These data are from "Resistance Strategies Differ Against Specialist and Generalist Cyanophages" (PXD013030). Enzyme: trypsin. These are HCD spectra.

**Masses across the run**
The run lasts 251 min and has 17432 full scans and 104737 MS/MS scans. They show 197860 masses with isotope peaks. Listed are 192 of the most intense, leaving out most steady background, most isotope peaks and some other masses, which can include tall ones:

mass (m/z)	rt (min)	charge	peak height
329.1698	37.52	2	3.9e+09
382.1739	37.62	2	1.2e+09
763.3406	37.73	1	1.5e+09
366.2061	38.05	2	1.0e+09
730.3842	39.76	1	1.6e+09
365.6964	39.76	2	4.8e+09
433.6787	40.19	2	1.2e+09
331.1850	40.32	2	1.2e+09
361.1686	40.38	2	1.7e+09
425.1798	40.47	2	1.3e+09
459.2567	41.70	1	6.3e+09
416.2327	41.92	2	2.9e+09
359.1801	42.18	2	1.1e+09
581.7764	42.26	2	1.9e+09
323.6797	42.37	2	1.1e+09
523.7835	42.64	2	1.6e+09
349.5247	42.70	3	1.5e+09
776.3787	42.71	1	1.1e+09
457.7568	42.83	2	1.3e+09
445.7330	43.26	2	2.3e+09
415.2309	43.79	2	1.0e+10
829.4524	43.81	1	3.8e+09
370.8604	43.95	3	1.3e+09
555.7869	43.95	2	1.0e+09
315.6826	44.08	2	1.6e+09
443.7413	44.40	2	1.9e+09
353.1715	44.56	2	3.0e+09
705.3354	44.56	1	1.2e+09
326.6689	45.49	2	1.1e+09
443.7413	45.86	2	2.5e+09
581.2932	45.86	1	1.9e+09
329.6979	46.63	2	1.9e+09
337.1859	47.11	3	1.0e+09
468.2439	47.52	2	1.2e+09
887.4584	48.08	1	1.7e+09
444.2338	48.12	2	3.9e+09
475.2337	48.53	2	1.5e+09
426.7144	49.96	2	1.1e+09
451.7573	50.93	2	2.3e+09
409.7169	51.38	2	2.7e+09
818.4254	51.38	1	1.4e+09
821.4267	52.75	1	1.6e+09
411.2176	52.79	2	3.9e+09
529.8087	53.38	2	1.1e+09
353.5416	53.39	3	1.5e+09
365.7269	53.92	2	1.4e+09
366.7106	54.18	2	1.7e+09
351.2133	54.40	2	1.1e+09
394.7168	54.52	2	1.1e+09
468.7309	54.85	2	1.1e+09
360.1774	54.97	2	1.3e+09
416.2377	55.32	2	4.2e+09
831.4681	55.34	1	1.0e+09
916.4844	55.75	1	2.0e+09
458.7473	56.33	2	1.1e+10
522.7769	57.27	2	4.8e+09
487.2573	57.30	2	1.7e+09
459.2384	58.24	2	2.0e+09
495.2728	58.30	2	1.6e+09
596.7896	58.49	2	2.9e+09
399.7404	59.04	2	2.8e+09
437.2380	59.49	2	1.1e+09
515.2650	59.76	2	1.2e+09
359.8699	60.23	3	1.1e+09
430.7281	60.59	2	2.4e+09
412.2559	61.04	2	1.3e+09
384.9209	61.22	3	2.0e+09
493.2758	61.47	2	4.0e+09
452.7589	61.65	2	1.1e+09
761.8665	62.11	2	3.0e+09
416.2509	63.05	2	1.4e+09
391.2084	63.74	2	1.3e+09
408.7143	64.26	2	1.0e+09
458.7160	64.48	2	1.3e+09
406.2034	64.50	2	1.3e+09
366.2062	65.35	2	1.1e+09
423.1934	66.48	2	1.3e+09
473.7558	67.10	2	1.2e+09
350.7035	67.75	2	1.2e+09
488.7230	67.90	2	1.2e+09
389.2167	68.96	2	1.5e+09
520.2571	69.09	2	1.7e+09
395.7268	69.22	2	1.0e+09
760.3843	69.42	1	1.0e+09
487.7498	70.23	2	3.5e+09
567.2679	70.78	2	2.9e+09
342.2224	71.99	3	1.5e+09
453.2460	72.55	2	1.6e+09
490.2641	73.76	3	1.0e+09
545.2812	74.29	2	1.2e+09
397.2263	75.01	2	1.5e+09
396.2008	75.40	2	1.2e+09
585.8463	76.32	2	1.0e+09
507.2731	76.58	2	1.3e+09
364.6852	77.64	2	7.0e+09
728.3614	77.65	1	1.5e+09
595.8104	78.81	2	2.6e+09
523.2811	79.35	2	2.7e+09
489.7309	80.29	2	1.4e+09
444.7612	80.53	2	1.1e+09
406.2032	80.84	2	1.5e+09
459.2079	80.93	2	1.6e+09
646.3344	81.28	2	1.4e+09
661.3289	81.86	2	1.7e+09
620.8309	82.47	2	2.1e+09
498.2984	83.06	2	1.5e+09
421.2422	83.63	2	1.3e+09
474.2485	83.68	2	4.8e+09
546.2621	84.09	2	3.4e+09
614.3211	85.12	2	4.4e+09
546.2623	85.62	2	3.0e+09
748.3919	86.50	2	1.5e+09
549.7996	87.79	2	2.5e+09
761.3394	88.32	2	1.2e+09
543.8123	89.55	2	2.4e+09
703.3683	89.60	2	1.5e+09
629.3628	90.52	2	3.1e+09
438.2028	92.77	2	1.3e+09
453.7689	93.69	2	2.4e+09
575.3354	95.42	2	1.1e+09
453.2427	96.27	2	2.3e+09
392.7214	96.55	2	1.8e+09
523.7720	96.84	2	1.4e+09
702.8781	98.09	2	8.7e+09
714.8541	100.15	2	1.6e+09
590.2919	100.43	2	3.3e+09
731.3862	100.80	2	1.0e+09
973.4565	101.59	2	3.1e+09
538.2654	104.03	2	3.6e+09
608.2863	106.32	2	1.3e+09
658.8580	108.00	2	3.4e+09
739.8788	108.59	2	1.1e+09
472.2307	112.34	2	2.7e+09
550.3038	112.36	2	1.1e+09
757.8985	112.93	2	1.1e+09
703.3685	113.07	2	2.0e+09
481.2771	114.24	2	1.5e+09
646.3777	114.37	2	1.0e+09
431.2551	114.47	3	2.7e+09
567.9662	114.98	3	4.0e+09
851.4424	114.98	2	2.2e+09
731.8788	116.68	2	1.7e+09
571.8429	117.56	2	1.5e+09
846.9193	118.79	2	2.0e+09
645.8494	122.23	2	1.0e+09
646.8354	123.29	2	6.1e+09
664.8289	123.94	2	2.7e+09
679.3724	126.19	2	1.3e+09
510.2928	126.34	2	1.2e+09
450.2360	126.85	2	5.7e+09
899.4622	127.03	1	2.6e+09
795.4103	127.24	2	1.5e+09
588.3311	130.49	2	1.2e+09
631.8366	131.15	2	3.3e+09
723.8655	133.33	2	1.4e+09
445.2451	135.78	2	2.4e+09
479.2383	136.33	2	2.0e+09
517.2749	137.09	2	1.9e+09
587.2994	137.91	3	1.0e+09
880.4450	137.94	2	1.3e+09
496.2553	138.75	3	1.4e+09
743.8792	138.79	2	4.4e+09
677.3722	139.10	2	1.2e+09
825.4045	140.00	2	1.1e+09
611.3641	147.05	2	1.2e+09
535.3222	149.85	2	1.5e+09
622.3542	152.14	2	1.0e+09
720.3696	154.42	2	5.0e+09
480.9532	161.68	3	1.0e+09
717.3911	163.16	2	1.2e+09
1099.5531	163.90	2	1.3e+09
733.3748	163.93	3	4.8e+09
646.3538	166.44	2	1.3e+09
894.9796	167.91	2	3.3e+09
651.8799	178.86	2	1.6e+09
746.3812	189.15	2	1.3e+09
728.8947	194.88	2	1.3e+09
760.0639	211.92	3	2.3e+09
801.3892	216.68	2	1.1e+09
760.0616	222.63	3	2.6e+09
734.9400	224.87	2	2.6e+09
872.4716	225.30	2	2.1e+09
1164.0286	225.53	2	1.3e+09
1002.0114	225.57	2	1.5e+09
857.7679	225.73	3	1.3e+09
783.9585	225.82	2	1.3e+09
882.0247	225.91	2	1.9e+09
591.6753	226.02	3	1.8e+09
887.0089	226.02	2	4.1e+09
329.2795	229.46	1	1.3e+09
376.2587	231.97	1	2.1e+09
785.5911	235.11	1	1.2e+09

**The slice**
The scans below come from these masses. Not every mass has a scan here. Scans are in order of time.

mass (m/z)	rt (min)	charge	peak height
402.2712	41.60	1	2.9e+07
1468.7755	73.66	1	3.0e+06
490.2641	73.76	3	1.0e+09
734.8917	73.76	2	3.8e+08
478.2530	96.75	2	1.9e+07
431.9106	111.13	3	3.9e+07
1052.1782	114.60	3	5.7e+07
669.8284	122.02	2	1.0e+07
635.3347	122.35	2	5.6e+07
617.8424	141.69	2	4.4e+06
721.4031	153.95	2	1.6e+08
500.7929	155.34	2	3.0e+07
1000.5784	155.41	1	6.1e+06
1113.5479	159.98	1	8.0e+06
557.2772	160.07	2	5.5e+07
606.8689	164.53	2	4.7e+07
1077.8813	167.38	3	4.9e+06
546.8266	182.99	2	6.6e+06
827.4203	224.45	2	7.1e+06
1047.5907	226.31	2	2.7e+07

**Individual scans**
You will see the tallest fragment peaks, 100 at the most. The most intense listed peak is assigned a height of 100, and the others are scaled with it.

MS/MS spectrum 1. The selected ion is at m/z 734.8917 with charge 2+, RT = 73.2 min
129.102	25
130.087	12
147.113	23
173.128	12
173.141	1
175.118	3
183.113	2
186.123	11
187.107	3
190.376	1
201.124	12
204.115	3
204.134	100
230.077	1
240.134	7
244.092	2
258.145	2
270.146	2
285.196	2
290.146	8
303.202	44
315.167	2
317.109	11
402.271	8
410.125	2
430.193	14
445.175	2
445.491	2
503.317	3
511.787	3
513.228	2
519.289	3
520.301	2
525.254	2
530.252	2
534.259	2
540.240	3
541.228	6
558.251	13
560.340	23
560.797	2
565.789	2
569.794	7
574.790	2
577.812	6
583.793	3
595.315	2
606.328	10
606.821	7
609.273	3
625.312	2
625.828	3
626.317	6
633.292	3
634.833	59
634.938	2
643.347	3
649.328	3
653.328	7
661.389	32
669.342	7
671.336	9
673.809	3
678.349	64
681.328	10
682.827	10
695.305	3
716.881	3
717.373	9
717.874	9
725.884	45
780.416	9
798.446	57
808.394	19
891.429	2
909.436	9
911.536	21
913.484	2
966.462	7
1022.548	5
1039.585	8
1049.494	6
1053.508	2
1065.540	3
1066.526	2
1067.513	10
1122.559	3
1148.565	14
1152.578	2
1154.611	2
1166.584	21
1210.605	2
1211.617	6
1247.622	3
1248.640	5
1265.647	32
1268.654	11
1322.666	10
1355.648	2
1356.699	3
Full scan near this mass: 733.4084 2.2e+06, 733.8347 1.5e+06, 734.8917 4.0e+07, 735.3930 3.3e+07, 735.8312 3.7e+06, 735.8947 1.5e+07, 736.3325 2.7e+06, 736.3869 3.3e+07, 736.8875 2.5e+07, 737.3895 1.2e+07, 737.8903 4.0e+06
Assignments: y1-H2O at 129.102 | y1-NH3 at 130.087 | y1 at 147.113 | a2 at 173.128 | b2-H2O at 183.113 | y2-H2O at 186.123 | y2-NH3 at 187.107 | b2 at 201.124 | y2 at 204.134 | internal-GGD at 230.077 | b3-H2O at 240.134 | internal-DQ at 244.092 | b3 at 258.145 | y3-H2O at 285.196 | y3 at 303.202 | b4 at 315.167 | internal-SGGD at 317.109 | y4 at 402.271 | b5 at 430.193 | y5 at 503.317 | y10-NH3^2 at 511.787 | y10^2 at 520.301 | b11-H2O^2 at 525.254 | a6 at 530.252 | b11^2 at 534.259 | b6-H2O at 540.240 | b6-NH3 at 541.228 | b6 at 558.251 | y6 at 560.340 | b12-H2O^2 at 574.790 | y11^2 at 577.812 | b12^2 at 583.793 | y12^2 at 606.328 | y12^2+i at 606.821 | y13-H2O^2 at 625.828 | y13-NH3^2 at 626.317 | y13^2 at 634.833 | a7 at 643.347 | b7-H2O at 653.328 | y7 at 661.389 | y14-H2O^2 at 669.342 | b7 at 671.336 | y14^2 at 678.349 | parent-H2O^2 at 725.884 | y8 at 798.446 | b8 at 808.394 | b9-H2O at 891.429 | b9 at 909.436 | y9 at 911.536 | b10 at 966.462 | y10 at 1039.585 | b11-H2O at 1049.494 | b11 at 1067.513 | b12-H2O at 1148.565 | y11 at 1154.611 | b12 at 1166.584 | b13 at 1265.647 | y13 at 1268.654 | b14 at 1322.666
Likeliest peptide: LSGGDQLHTGTVVGK [0.99]

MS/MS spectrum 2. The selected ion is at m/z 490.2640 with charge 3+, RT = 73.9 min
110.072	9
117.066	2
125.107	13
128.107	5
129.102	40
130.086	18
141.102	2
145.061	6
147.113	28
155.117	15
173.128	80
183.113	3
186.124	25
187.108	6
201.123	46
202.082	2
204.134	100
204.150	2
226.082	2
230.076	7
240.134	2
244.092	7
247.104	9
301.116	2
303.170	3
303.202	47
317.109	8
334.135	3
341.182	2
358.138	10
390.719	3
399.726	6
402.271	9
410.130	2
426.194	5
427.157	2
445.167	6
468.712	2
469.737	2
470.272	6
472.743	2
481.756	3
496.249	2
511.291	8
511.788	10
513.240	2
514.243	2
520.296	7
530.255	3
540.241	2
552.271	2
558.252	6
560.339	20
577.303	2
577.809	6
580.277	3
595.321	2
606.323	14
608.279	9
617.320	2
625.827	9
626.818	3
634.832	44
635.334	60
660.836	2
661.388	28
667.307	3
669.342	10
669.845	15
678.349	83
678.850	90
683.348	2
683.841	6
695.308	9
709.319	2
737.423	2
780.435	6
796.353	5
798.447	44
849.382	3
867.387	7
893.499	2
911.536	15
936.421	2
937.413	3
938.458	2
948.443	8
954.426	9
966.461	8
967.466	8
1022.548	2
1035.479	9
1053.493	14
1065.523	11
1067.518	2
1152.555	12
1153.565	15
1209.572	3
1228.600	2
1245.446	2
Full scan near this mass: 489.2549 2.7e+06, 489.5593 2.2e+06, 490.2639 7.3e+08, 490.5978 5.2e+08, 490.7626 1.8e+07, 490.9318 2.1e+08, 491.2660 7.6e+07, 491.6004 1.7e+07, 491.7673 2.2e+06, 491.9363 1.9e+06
The same neutral mass as scan 1, in a different charge state. The peaks in common include that scan's y7, y8, y9, y10^2, y11^2, y12^2, y13^2 and y14^2.
Assignments: immonium H at 110.072 | internal-SG-CO at 117.066 | y1-H2O at 129.102 | y1-NH3 at 130.086 | internal-SG at 145.061 | y1 at 147.113 | a2 at 173.128 | b2-H2O at 183.113 | y2-H2O at 186.124 | y2-NH3 at 187.108 | b2 at 201.123 | internal-SGG at 202.082 | y2 at 204.134 | internal-GGD at 230.076 | b3-H2O at 240.134 | internal-DQ at 244.092 | internal-GDQ at 301.116 | y3 at 303.202 | internal-SGGD at 317.109 | internal-GGDQ at 358.138 | y8-H2O^2 at 390.719 | y8^2 at 399.726 | y4 at 402.271 | y10-H2O^2 at 511.291 | y10-NH3^2 at 511.788 | y10^2 at 520.296 | a6 at 530.255 | b6-H2O at 540.241 | b6 at 558.252 | y6 at 560.339 | y11^2 at 577.809 | y12^2 at 606.323 | y13-H2O^2 at 625.827 | y13^2 at 634.832 | y13^2+i at 635.334 | y7 at 661.388 | y14-H2O^2 at 669.342 | y14-H2O^2+i at 669.845 | y14^2 at 678.349 | y14^2+i at 678.850 | y8-H2O at 780.435 | y8 at 798.447 | y9 at 911.536 | a10 at 938.458 | b10 at 966.461 | b10+i at 967.466 | b11 at 1067.518
Likeliest peptide: LSGGDQLHTGTVVGK [0.99]

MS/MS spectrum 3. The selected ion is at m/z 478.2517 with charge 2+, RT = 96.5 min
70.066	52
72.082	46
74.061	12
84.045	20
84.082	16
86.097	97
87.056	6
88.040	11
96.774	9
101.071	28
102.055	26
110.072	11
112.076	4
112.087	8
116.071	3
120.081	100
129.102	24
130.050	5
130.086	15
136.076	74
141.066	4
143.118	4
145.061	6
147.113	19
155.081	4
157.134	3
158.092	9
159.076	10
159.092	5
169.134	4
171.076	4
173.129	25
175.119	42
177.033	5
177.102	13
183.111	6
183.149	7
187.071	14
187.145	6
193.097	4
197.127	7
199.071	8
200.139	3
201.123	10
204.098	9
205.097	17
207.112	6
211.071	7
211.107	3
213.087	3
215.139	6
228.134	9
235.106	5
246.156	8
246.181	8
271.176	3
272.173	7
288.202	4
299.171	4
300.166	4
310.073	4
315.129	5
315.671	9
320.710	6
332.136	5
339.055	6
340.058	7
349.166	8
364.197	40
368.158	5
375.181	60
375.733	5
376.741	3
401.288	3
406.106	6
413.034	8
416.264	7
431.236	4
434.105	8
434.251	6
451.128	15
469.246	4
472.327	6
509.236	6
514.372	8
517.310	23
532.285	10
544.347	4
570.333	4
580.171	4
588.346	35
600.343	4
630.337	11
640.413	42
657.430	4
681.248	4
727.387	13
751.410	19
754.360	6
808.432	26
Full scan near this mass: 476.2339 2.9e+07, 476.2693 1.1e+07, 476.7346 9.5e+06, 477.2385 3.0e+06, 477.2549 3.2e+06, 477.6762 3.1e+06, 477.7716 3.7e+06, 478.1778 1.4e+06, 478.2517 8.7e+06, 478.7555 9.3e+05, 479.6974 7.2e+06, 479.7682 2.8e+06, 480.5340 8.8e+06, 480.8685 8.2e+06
Assignments: immonium T at 74.061 | immonium Q-NH3 at 84.045 | immonium L/I at 86.097 | immonium Q at 101.071 | immonium R-NH3 at 112.087 | immonium F at 120.081 | immonium Y at 136.076 | y1-NH3 at 158.092 | y1 at 175.119 | a2 at 177.102 | b2 at 205.097 | y2-NH3 at 271.176 | y2 at 288.202 | b3 at 368.158 | y3 at 416.264 | parent-H2O^2 at 469.246 | y4 at 517.310 | y5-H2O at 570.333 | y5 at 588.346 | y6 at 751.410 | y7 at 808.432
Likeliest peptide: FGYATQLR [0.99]

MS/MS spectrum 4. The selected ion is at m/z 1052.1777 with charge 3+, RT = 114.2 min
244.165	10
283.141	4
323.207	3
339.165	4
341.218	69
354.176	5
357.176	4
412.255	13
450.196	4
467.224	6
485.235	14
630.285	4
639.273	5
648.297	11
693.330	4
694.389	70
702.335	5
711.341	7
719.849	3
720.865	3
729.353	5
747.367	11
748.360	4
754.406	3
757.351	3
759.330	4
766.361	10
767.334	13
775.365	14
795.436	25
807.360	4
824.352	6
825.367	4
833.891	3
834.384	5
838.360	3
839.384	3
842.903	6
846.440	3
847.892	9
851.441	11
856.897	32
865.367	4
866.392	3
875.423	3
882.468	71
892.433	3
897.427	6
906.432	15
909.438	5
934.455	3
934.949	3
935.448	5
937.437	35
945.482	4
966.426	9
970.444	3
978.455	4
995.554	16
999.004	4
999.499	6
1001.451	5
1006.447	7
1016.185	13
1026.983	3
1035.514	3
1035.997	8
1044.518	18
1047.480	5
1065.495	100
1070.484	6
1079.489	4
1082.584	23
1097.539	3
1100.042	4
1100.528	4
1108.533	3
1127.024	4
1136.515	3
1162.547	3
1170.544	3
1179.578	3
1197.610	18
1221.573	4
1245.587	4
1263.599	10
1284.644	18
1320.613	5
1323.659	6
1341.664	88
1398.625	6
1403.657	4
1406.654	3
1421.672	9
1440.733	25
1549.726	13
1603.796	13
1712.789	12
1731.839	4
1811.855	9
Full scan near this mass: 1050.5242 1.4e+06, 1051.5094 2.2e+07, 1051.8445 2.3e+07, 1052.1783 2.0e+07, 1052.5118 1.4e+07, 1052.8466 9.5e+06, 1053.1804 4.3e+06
Assignments: none made
Likeliest peptide: unassigned

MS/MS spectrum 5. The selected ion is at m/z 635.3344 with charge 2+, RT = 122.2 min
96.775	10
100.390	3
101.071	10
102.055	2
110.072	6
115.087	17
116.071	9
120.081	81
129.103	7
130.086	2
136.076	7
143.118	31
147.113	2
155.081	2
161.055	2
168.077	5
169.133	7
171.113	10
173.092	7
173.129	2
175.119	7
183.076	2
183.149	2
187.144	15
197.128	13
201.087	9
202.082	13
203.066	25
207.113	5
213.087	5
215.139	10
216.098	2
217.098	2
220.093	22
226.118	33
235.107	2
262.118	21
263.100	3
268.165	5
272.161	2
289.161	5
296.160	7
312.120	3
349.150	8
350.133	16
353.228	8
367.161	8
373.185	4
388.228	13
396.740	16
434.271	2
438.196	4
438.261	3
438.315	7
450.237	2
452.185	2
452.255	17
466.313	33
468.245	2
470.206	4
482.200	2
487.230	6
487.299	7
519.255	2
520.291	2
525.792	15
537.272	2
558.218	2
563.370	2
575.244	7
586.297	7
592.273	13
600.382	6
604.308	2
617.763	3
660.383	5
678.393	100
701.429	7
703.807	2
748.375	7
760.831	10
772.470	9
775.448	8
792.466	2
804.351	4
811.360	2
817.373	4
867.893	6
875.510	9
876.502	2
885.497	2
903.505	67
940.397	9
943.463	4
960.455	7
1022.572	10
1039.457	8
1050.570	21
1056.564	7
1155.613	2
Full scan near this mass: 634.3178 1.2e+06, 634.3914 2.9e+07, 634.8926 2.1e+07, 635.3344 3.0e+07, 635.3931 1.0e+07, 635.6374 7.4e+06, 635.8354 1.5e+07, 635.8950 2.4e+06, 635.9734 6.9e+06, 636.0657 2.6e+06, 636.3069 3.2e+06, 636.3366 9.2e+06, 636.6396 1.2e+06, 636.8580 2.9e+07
Assignments: immonium Q at 101.071 | immonium F at 120.081 | internal-PV-CO at 169.133 | internal-PV at 197.128 | y2-H2O at 202.082 | y2-NH3 at 203.066 | internal-PD at 213.087 | y2 at 220.093 | internal-PQ at 226.118 | internal-FN at 262.118 | y3-H2O at 349.150 | y3-NH3 at 350.133 | b3 at 353.228 | y3 at 367.161 | internal-PQF at 373.185 | b7^2 at 388.228 | internal-PDPQ at 438.196 | a4 at 438.315 | b8^2 at 452.255 | b4 at 466.313 | internal-PQFN at 487.230 | b9^2 at 525.792 | b5 at 563.370 | y5-NH3 at 575.244 | y5 at 592.273 | b6-H2O at 660.383 | b6 at 678.393 | b7 at 775.448 | y7 at 804.351 | a8 at 875.510 | a8+i at 876.502 | b8-H2O at 885.497 | b8 at 903.505 | a9 at 1022.572 | b9 at 1050.570
Likeliest peptide: RPVLPDPQFNS [0.99]

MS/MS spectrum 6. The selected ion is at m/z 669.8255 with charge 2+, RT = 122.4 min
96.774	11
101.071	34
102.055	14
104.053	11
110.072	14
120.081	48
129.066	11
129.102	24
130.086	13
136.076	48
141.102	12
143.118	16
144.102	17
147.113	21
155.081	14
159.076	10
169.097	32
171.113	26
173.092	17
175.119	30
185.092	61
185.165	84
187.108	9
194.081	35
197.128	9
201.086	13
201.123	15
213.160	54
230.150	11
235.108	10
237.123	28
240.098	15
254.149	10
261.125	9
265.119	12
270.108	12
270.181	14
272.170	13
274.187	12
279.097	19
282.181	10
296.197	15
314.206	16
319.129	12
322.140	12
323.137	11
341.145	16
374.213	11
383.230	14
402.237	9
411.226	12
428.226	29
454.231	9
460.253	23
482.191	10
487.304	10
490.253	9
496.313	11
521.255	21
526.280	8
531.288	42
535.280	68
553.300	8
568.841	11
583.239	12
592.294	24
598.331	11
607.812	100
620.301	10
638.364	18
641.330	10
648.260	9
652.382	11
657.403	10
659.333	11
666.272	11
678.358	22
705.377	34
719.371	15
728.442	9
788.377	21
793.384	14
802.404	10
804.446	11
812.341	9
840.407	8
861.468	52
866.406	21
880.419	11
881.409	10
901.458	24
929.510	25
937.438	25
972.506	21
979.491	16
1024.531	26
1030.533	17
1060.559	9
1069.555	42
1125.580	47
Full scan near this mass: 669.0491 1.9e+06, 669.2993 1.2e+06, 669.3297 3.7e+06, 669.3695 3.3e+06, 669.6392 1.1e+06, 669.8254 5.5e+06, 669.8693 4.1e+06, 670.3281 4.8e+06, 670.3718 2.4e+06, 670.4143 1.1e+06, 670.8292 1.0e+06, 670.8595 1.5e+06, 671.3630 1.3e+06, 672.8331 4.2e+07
Assignments: immonium M at 104.053 | immonium Y at 136.076 | y1 at 175.119 | b2 at 279.097 | y4 at 374.213 | y5 at 487.304 | y7 at 657.403 | y8 at 728.442 | y11 at 929.510 | y12 at 1060.559
Likeliest peptide: YDMGGSAAVIGAAR [0.90]

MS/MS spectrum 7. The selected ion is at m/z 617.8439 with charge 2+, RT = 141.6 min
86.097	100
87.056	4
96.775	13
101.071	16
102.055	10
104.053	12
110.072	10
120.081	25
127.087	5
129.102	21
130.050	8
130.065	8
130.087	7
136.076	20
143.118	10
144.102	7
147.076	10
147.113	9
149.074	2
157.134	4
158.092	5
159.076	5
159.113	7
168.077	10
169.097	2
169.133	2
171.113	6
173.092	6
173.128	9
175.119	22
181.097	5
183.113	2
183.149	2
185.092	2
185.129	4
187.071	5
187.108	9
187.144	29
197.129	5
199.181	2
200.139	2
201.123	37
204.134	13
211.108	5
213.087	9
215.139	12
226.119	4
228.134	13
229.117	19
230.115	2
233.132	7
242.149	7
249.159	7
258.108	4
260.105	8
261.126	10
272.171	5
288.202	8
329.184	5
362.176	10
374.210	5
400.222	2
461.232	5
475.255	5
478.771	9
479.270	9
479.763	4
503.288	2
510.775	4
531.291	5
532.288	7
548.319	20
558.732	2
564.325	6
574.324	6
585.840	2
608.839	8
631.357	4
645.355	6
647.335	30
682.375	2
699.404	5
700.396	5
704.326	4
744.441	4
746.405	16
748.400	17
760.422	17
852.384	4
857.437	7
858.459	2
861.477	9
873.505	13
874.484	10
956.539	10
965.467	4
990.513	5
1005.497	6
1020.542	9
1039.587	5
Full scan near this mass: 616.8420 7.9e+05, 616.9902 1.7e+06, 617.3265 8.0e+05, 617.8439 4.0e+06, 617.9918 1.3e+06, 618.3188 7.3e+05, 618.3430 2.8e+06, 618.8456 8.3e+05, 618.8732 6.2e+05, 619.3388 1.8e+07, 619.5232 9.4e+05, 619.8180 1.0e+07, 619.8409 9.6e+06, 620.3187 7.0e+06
Assignments: immonium L/I at 86.097 | immonium E at 102.055 | immonium M at 104.053 | y1-H2O at 129.102 | y1-NH3 at 130.087 | y1 at 147.113 | y2-NH3 at 187.108 | a2 at 187.144 | b2-H2O at 197.129 | y2 at 204.134 | b2 at 215.139 | b3 at 362.176 | internal-LM[Oxidation]L at 374.210 | b4 at 475.255 | y10-CH4SO^2 at 478.771 | y10-CH4SO^2+i at 479.270 | y5 at 503.288 | y10^2 at 510.775 | parent-CH4SO^2 at 585.840 | parent-H2O^2 at 608.839 | b6 at 645.355 | y7 at 647.335 | y8 at 760.422 | y9 at 873.505 | y10-CH4SO at 956.539 | y10 at 1020.542
Likeliest peptide: TLM[Oxidation]LLGSGELGK [0.85]

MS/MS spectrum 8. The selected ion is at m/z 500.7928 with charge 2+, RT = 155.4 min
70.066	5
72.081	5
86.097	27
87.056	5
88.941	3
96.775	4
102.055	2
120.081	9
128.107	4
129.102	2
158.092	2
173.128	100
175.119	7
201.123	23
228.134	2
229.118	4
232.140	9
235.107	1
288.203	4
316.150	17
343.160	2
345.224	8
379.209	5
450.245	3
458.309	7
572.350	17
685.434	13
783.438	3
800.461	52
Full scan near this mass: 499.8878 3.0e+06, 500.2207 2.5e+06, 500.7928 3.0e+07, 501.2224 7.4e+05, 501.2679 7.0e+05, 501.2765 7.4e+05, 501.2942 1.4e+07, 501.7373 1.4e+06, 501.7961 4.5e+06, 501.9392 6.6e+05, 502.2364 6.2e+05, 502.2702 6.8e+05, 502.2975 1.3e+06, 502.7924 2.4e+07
Assignments: immonium L/I at 86.097 | immonium N at 87.056 | y1-NH3 at 158.092 | a2 at 173.128 | y1 at 175.119 | b2 at 201.123 | internal-LN at 228.134 | internal-ID at 229.118 | y2 at 232.140 | b3 at 316.150 | internal-DLN at 343.160 | y3 at 345.224 | y4 at 458.309 | y5 at 572.350 | y6 at 685.434 | y7-NH3 at 783.438 | y7 at 800.461
Likeliest peptide: SIDLNLLGR [0.99]

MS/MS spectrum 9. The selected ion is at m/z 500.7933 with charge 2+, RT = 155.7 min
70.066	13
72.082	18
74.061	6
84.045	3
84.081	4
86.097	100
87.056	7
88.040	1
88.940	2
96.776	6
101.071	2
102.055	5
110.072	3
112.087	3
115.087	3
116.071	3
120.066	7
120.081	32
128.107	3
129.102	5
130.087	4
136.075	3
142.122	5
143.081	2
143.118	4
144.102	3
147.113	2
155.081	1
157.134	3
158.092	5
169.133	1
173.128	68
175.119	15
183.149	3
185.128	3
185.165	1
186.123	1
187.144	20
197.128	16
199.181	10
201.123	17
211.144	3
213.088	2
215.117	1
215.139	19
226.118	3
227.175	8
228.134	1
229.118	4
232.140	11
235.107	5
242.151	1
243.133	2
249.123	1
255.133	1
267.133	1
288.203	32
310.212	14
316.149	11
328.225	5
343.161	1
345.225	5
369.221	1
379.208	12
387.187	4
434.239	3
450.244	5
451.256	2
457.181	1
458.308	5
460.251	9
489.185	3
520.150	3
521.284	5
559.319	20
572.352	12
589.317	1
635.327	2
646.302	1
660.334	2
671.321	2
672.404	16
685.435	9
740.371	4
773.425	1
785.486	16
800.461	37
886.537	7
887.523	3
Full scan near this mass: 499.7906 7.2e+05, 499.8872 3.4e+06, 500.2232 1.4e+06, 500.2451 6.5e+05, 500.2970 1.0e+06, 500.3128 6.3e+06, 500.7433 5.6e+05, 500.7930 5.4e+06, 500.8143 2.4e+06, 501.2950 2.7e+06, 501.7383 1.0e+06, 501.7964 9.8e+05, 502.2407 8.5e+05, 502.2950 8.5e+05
The same precursor as scan 8 and at about the same time. Recurring here: scan 8's b3, y1, y2, y3, y4, y5, y6 and y7.
Assignments: immonium L/I at 86.097 | immonium N at 87.056 | immonium D at 88.040 | immonium R-NH3 at 112.087 | y1-NH3 at 158.092 | a2 at 173.128 | y1 at 175.119 | internal-LL-CO at 199.181 | b2 at 201.123 | internal-LL at 227.175 | internal-LN at 228.134 | internal-ID at 229.118 | y2 at 232.140 | b3 at 316.149 | internal-DLN at 343.161 | y3 at 345.225 | y4 at 458.308 | y5 at 572.352 | y6 at 685.435 | y7 at 800.461
Likeliest peptide: SIDLNLLGR [0.99]

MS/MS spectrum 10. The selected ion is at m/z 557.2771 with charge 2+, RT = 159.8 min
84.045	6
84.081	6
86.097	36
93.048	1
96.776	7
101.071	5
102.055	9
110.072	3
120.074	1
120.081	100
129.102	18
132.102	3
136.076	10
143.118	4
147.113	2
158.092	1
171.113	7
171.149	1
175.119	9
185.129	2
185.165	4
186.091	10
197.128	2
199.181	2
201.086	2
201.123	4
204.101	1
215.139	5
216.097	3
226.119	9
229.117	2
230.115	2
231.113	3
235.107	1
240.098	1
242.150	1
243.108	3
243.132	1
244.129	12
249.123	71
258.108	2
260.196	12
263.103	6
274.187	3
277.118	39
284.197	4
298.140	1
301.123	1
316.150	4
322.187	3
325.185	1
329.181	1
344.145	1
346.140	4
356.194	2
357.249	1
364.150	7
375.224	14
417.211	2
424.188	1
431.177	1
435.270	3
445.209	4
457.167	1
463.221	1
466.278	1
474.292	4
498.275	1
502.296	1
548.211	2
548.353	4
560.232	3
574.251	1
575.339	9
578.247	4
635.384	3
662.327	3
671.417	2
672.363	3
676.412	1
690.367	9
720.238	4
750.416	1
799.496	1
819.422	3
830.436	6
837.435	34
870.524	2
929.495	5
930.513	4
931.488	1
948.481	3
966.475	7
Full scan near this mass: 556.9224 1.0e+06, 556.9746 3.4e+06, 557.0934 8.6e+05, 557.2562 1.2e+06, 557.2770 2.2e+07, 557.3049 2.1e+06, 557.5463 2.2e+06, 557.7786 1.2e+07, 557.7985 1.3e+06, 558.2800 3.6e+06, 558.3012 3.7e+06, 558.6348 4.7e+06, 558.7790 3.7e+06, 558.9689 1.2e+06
Assignments: immonium E-H2O at 84.045 | immonium K-NH3 at 84.081 | immonium L/I at 86.097 | immonium E at 102.055 | immonium F at 120.081 | y1 at 132.102 | internal-TV at 201.123 | internal-FD-CO at 235.107 | internal-DK at 244.129 | a2 at 249.123 | y2 at 260.196 | internal-FD at 263.103 | b2 at 277.118 | internal-DTV-H2O at 298.140 | internal-DTV at 316.150 | internal-FDT-H2O at 346.140 | internal-FDT at 364.150 | y3 at 375.224 | b3 at 424.188 | internal-DTVD at 431.177 | internal-FDTV at 463.221 | y4 at 474.292 | y5 at 575.339 | y6-H2O at 672.363 | y6 at 690.367 | y7-H2O at 819.422 | y7 at 837.435 | y8 at 966.475
Likeliest peptide: FEFDTVDKL [0.99]

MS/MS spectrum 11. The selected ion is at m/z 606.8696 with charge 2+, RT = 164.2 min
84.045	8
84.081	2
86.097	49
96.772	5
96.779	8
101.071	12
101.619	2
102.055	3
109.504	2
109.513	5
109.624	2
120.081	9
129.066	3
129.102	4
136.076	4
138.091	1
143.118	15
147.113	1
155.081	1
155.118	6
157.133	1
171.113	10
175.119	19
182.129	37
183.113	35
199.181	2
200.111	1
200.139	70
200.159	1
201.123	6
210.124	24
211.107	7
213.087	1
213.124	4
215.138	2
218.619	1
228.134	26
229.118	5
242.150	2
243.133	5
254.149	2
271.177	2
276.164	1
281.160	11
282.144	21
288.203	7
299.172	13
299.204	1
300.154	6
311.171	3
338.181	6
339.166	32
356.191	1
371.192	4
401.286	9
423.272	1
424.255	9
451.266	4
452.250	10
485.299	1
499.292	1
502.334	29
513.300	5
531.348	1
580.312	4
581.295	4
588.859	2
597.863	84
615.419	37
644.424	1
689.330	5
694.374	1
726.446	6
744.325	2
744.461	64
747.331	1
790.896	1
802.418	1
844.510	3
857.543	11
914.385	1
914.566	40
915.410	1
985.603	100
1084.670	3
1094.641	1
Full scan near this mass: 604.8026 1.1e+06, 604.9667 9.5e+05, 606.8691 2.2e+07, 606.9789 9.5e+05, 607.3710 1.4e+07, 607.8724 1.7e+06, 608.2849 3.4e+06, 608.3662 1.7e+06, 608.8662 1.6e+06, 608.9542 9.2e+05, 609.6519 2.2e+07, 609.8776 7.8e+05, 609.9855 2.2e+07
Assignments: immonium E-H2O at 84.045 | immonium L/I at 86.097 | a1 at 101.071 | immonium E at 102.055 | internal-AG at 129.066 | internal-VA-CO at 143.118 | internal-VA at 171.113 | y1 at 175.119 | a2 at 200.139 | b2-H2O at 210.124 | b2-NH3 at 211.107 | internal-IT at 215.138 | b2 at 228.134 | internal-AGL at 242.150 | internal-LE at 243.133 | a3 at 271.177 | b3-H2O at 281.160 | b3-NH3 at 282.144 | y2 at 288.203 | b3 at 299.172 | y5-H2O^2 at 299.204 | internal-GLE at 300.154 | b4-H2O at 338.181 | b4-NH3 at 339.166 | b4 at 356.191 | internal-AGLE at 371.192 | y3 at 401.286 | b5-H2O at 451.266 | b5-NH3 at 452.250 | y4 at 502.334 | b6-H2O at 580.312 | b6-NH3 at 581.295 | parent-H2O^2 at 597.863 | y5 at 615.419 | b7-NH3 at 694.374 | y6-H2O at 726.446 | y6 at 744.461 | y7 at 857.543 | y8 at 914.566 | y9 at 985.603 | y10 at 1084.670
Likeliest peptide: QVAGLEITLIR [0.99]

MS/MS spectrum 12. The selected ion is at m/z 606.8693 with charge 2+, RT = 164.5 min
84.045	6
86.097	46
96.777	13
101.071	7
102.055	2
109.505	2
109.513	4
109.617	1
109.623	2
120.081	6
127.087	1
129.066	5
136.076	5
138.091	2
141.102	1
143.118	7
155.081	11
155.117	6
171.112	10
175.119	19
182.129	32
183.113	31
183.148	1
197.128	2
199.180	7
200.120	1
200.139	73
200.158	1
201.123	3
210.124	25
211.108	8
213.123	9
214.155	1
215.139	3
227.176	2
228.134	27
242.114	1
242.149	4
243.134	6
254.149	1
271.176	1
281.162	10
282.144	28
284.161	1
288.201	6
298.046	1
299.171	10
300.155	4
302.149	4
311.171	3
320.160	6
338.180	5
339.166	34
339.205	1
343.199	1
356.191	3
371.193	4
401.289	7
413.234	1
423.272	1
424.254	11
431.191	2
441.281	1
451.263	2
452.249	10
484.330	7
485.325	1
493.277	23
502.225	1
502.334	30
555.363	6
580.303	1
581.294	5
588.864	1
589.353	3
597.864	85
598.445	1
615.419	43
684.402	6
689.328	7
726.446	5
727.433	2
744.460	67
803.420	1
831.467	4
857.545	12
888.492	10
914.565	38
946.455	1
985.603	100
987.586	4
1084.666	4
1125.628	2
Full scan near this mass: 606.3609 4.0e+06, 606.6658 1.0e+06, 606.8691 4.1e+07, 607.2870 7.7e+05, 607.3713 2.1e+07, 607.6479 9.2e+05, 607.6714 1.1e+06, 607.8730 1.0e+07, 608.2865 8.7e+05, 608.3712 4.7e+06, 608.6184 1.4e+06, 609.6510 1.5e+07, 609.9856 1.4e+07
Same precursor as scan 11 and at about the same time. The peaks in common include that scan's y3, y4, y5, y6, y7, y8, y9 and y10.
Assignments: immonium E-H2O at 84.045 | immonium L/I at 86.097 | a1 at 101.071 | immonium E at 102.055 | internal-AG at 129.066 | internal-VA-CO at 143.118 | internal-VA at 171.112 | y1 at 175.119 | internal-IT-H2O at 197.128 | internal-LI-CO at 199.180 | a2 at 200.139 | b2-H2O at 210.124 | b2-NH3 at 211.108 | internal-IT at 215.139 | internal-LI at 227.176 | b2 at 228.134 | internal-AGL at 242.149 | internal-LE at 243.134 | a3 at 271.176 | b3-H2O at 281.162 | b3-NH3 at 282.144 | y2 at 288.201 | b3 at 299.171 | internal-GLE at 300.155 | b4-H2O at 338.180 | b4-NH3 at 339.166 | b4 at 356.191 | internal-AGLE at 371.193 | y3 at 401.289 | internal-GLEI at 413.234 | b5-H2O at 451.263 | b5-NH3 at 452.249 | y4-H2O at 484.330 | y4-H2O+i at 485.325 | y4 at 502.334 | b6-H2O at 580.303 | b6-NH3 at 581.294 | parent-H2O^2 at 597.864 | y5 at 615.419 | y6-H2O at 726.446 | y6-NH3 at 727.433 | y6 at 744.460 | y7 at 857.545 | y8 at 914.565 | y9 at 985.603 | y10 at 1084.666
Likeliest peptide: QVAGLEITLIR [0.99]

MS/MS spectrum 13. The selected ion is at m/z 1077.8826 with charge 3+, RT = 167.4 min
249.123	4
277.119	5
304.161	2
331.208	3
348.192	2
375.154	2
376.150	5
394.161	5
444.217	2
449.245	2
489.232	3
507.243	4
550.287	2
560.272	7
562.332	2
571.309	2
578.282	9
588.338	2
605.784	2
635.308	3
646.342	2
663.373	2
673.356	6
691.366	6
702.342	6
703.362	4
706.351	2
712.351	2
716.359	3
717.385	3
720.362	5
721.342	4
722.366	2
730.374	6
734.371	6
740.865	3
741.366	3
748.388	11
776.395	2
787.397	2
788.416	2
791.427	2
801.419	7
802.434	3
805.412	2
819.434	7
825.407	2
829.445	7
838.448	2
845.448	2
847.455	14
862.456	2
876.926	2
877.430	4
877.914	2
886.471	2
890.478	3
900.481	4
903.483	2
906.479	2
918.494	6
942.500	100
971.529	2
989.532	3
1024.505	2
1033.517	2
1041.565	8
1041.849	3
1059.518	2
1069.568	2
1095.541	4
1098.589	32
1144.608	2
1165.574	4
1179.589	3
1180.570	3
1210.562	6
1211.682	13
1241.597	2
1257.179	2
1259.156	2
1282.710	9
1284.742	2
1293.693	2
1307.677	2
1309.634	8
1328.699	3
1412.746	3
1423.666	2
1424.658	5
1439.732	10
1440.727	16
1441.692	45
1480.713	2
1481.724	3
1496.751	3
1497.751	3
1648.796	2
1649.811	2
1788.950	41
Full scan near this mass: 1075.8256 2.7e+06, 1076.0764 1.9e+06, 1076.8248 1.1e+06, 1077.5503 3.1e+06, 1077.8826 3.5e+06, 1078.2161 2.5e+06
Assignments: b4 at 444.217 | b12^2 at 663.373 | y7 at 717.385 | y8 at 788.416 | y9 at 845.448 | y18-H2O^2 at 886.471 | b24^2 at 1257.179 | y25^2 at 1293.693 | y26-NH3^2 at 1328.699
Likeliest peptide: LDQSISLDIPDKDLEITTSRSGGAGGQNVN[Deamidated]K via the M+2 peak [0.25] / LDQSISLDIPDKDLEITTSRSGGAGGQN[Deamidated]VNK via the M+2 peak [0.20] / LDQSISLDIPDKDLEITTSRSGGAGGQNVNK via the M+3 peak [0.10] / LDQSISLDIPDKDLEITTSRSGGAGGQ[Deamidated]NVNK via the M+2 peak [0.05]
The 1 Da shift has two readings: isotope or deamidation.

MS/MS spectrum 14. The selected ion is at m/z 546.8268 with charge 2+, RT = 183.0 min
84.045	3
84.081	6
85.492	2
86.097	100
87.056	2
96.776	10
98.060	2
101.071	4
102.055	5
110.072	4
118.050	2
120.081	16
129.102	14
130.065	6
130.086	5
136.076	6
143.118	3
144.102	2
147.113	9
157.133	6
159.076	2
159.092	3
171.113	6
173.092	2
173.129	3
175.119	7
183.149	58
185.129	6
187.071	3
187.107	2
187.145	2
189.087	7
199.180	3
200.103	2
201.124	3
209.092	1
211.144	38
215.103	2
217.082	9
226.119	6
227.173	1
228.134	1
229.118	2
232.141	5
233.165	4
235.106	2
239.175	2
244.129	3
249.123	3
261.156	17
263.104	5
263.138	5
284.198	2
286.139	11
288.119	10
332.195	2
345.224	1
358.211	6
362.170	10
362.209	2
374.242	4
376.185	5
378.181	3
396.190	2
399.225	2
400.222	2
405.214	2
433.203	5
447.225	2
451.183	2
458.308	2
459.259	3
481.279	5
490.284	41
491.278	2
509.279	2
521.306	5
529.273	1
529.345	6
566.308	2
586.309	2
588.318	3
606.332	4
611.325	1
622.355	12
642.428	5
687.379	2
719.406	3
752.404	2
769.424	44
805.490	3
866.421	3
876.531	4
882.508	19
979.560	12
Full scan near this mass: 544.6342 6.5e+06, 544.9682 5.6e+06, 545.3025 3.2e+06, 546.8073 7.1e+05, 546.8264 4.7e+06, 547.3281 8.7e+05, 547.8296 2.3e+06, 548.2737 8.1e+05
Assignments: immonium K-NH3 at 84.081 | immonium L/I at 86.097 | immonium N at 87.056 | immonium F at 120.081 | y1-H2O at 129.102 | y1-NH3 at 130.086 | y1 at 147.113 | a2 at 183.149 | b2 at 211.144 | internal-IN at 228.134 | y2-NH3 at 244.129 | internal-FT at 249.123 | y2 at 261.156 | internal-PIF at 358.211 | internal-IFT at 362.209 | y3 at 374.242 | internal-FTF-H2O at 378.181 | internal-FTF at 396.190 | internal-PIFT at 459.259 | y8-H2O^2 at 481.279 | y8^2 at 490.284 | internal-IFTF at 509.279 | y4 at 521.306 | internal-PIFTF at 606.332 | y5 at 622.355 | b6 at 719.406 | y6-NH3 at 752.404 | y6 at 769.424 | y7 at 882.508 | y8 at 979.560
Likeliest peptide: IPIFTFINK [0.50] / LPIFTFINK [0.50]
Mass alone cannot separate the I and L versions.

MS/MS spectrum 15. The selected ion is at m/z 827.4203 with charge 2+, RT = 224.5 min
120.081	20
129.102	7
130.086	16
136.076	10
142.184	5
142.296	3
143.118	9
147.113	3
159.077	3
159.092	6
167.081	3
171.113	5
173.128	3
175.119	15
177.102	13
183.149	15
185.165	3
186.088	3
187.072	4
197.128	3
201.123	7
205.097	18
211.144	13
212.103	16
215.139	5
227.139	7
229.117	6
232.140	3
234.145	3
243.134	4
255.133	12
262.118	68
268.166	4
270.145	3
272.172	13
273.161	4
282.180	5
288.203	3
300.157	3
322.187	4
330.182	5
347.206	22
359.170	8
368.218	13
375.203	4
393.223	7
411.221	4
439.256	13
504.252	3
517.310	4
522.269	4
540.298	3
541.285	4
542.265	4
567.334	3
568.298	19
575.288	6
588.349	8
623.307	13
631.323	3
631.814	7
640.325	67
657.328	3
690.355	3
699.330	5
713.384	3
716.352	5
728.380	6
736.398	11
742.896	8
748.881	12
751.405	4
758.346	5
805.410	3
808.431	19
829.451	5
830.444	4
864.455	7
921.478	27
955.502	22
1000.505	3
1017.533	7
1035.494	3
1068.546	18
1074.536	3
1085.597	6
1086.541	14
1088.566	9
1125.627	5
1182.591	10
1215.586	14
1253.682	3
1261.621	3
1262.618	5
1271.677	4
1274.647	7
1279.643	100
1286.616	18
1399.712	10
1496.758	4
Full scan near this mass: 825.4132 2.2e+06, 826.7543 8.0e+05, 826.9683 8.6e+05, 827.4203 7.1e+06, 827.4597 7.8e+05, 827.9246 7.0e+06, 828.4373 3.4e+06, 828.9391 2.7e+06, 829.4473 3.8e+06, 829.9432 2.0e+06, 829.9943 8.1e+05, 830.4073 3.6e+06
Assignments: immonium F at 120.081 | internal-GL-CO at 143.118 | internal-GL at 171.113 | y1 at 175.119 | a2 at 177.102 | internal-LP-CO at 183.149 | internal-GQ at 186.088 | internal-LT-H2O at 197.128 | b2 at 205.097 | internal-LP at 211.144 | internal-PN at 212.103 | internal-LT at 215.139 | b3 at 262.118 | internal-GLP at 268.166 | y2 at 322.187 | a4 at 347.206 | internal-PNF at 359.170 | b4 at 375.203 | y3 at 393.223 | y4-H2O at 504.252 | y4 at 522.269 | y11-H2O^2 at 631.323 | y11-NH3^2 at 631.814 | y11^2 at 640.325 | internal-PNFGQL at 657.328 | y6 at 736.398 | y7 at 864.455 | y8 at 921.478 | y9 at 1068.546 | y10 at 1182.591 | b12 at 1261.621 | y11-NH3 at 1262.618 | y11 at 1279.643
Likeliest peptide: GFGLPNFGQLTEAFR [0.99]

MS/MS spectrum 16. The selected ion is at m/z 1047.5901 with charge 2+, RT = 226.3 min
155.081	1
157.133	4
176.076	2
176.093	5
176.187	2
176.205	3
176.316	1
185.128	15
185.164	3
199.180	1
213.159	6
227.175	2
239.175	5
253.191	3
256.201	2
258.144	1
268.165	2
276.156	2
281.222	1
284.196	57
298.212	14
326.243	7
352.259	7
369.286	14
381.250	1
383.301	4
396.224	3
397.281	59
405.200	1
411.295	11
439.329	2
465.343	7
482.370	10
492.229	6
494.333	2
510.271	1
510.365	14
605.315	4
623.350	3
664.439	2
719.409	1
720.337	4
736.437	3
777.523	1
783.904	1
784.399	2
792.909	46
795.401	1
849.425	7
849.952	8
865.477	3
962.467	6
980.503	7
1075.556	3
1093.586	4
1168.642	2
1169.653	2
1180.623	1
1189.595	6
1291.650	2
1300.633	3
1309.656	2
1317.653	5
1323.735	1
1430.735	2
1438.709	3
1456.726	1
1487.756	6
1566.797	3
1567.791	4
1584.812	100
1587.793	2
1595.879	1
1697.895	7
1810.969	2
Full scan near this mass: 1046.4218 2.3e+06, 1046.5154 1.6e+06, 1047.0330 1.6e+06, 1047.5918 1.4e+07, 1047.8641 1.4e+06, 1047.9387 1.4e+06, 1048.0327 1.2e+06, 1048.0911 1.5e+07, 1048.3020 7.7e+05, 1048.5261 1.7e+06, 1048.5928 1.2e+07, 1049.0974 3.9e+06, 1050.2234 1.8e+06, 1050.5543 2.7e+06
Assignments: none made
Likeliest peptide: not identified

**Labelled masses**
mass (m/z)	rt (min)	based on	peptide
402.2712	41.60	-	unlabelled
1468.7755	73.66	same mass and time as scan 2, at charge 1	LSGGDQLHTGTVVGK
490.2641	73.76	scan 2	LSGGDQLHTGTVVGK
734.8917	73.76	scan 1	LSGGDQLHTGTVVGK
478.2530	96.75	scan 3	FGYATQLR
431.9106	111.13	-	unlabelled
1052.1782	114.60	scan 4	unlabelled
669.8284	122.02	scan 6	YDMGGSAAVIGAAR
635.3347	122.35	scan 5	RPVLPDPQFNS
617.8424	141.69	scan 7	TLM[Oxidation]LLGSGELGK
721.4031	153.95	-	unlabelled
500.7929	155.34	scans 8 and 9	SIDLNLLGR
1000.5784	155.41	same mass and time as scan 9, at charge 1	SIDLNLLGR
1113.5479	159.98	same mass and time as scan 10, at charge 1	FEFDTVDKL
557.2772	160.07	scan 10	FEFDTVDKL
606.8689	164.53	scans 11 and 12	QVAGLEITLIR
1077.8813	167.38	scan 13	LDQSISLDIPDKDLEITTSRSGGAGGQNVN[Deamidated]K via the M+2 peak (only a guess)
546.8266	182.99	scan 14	IPIFTFINK (I or L uncertain)
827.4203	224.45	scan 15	GFGLPNFGQLTEAFR
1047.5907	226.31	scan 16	unlabelled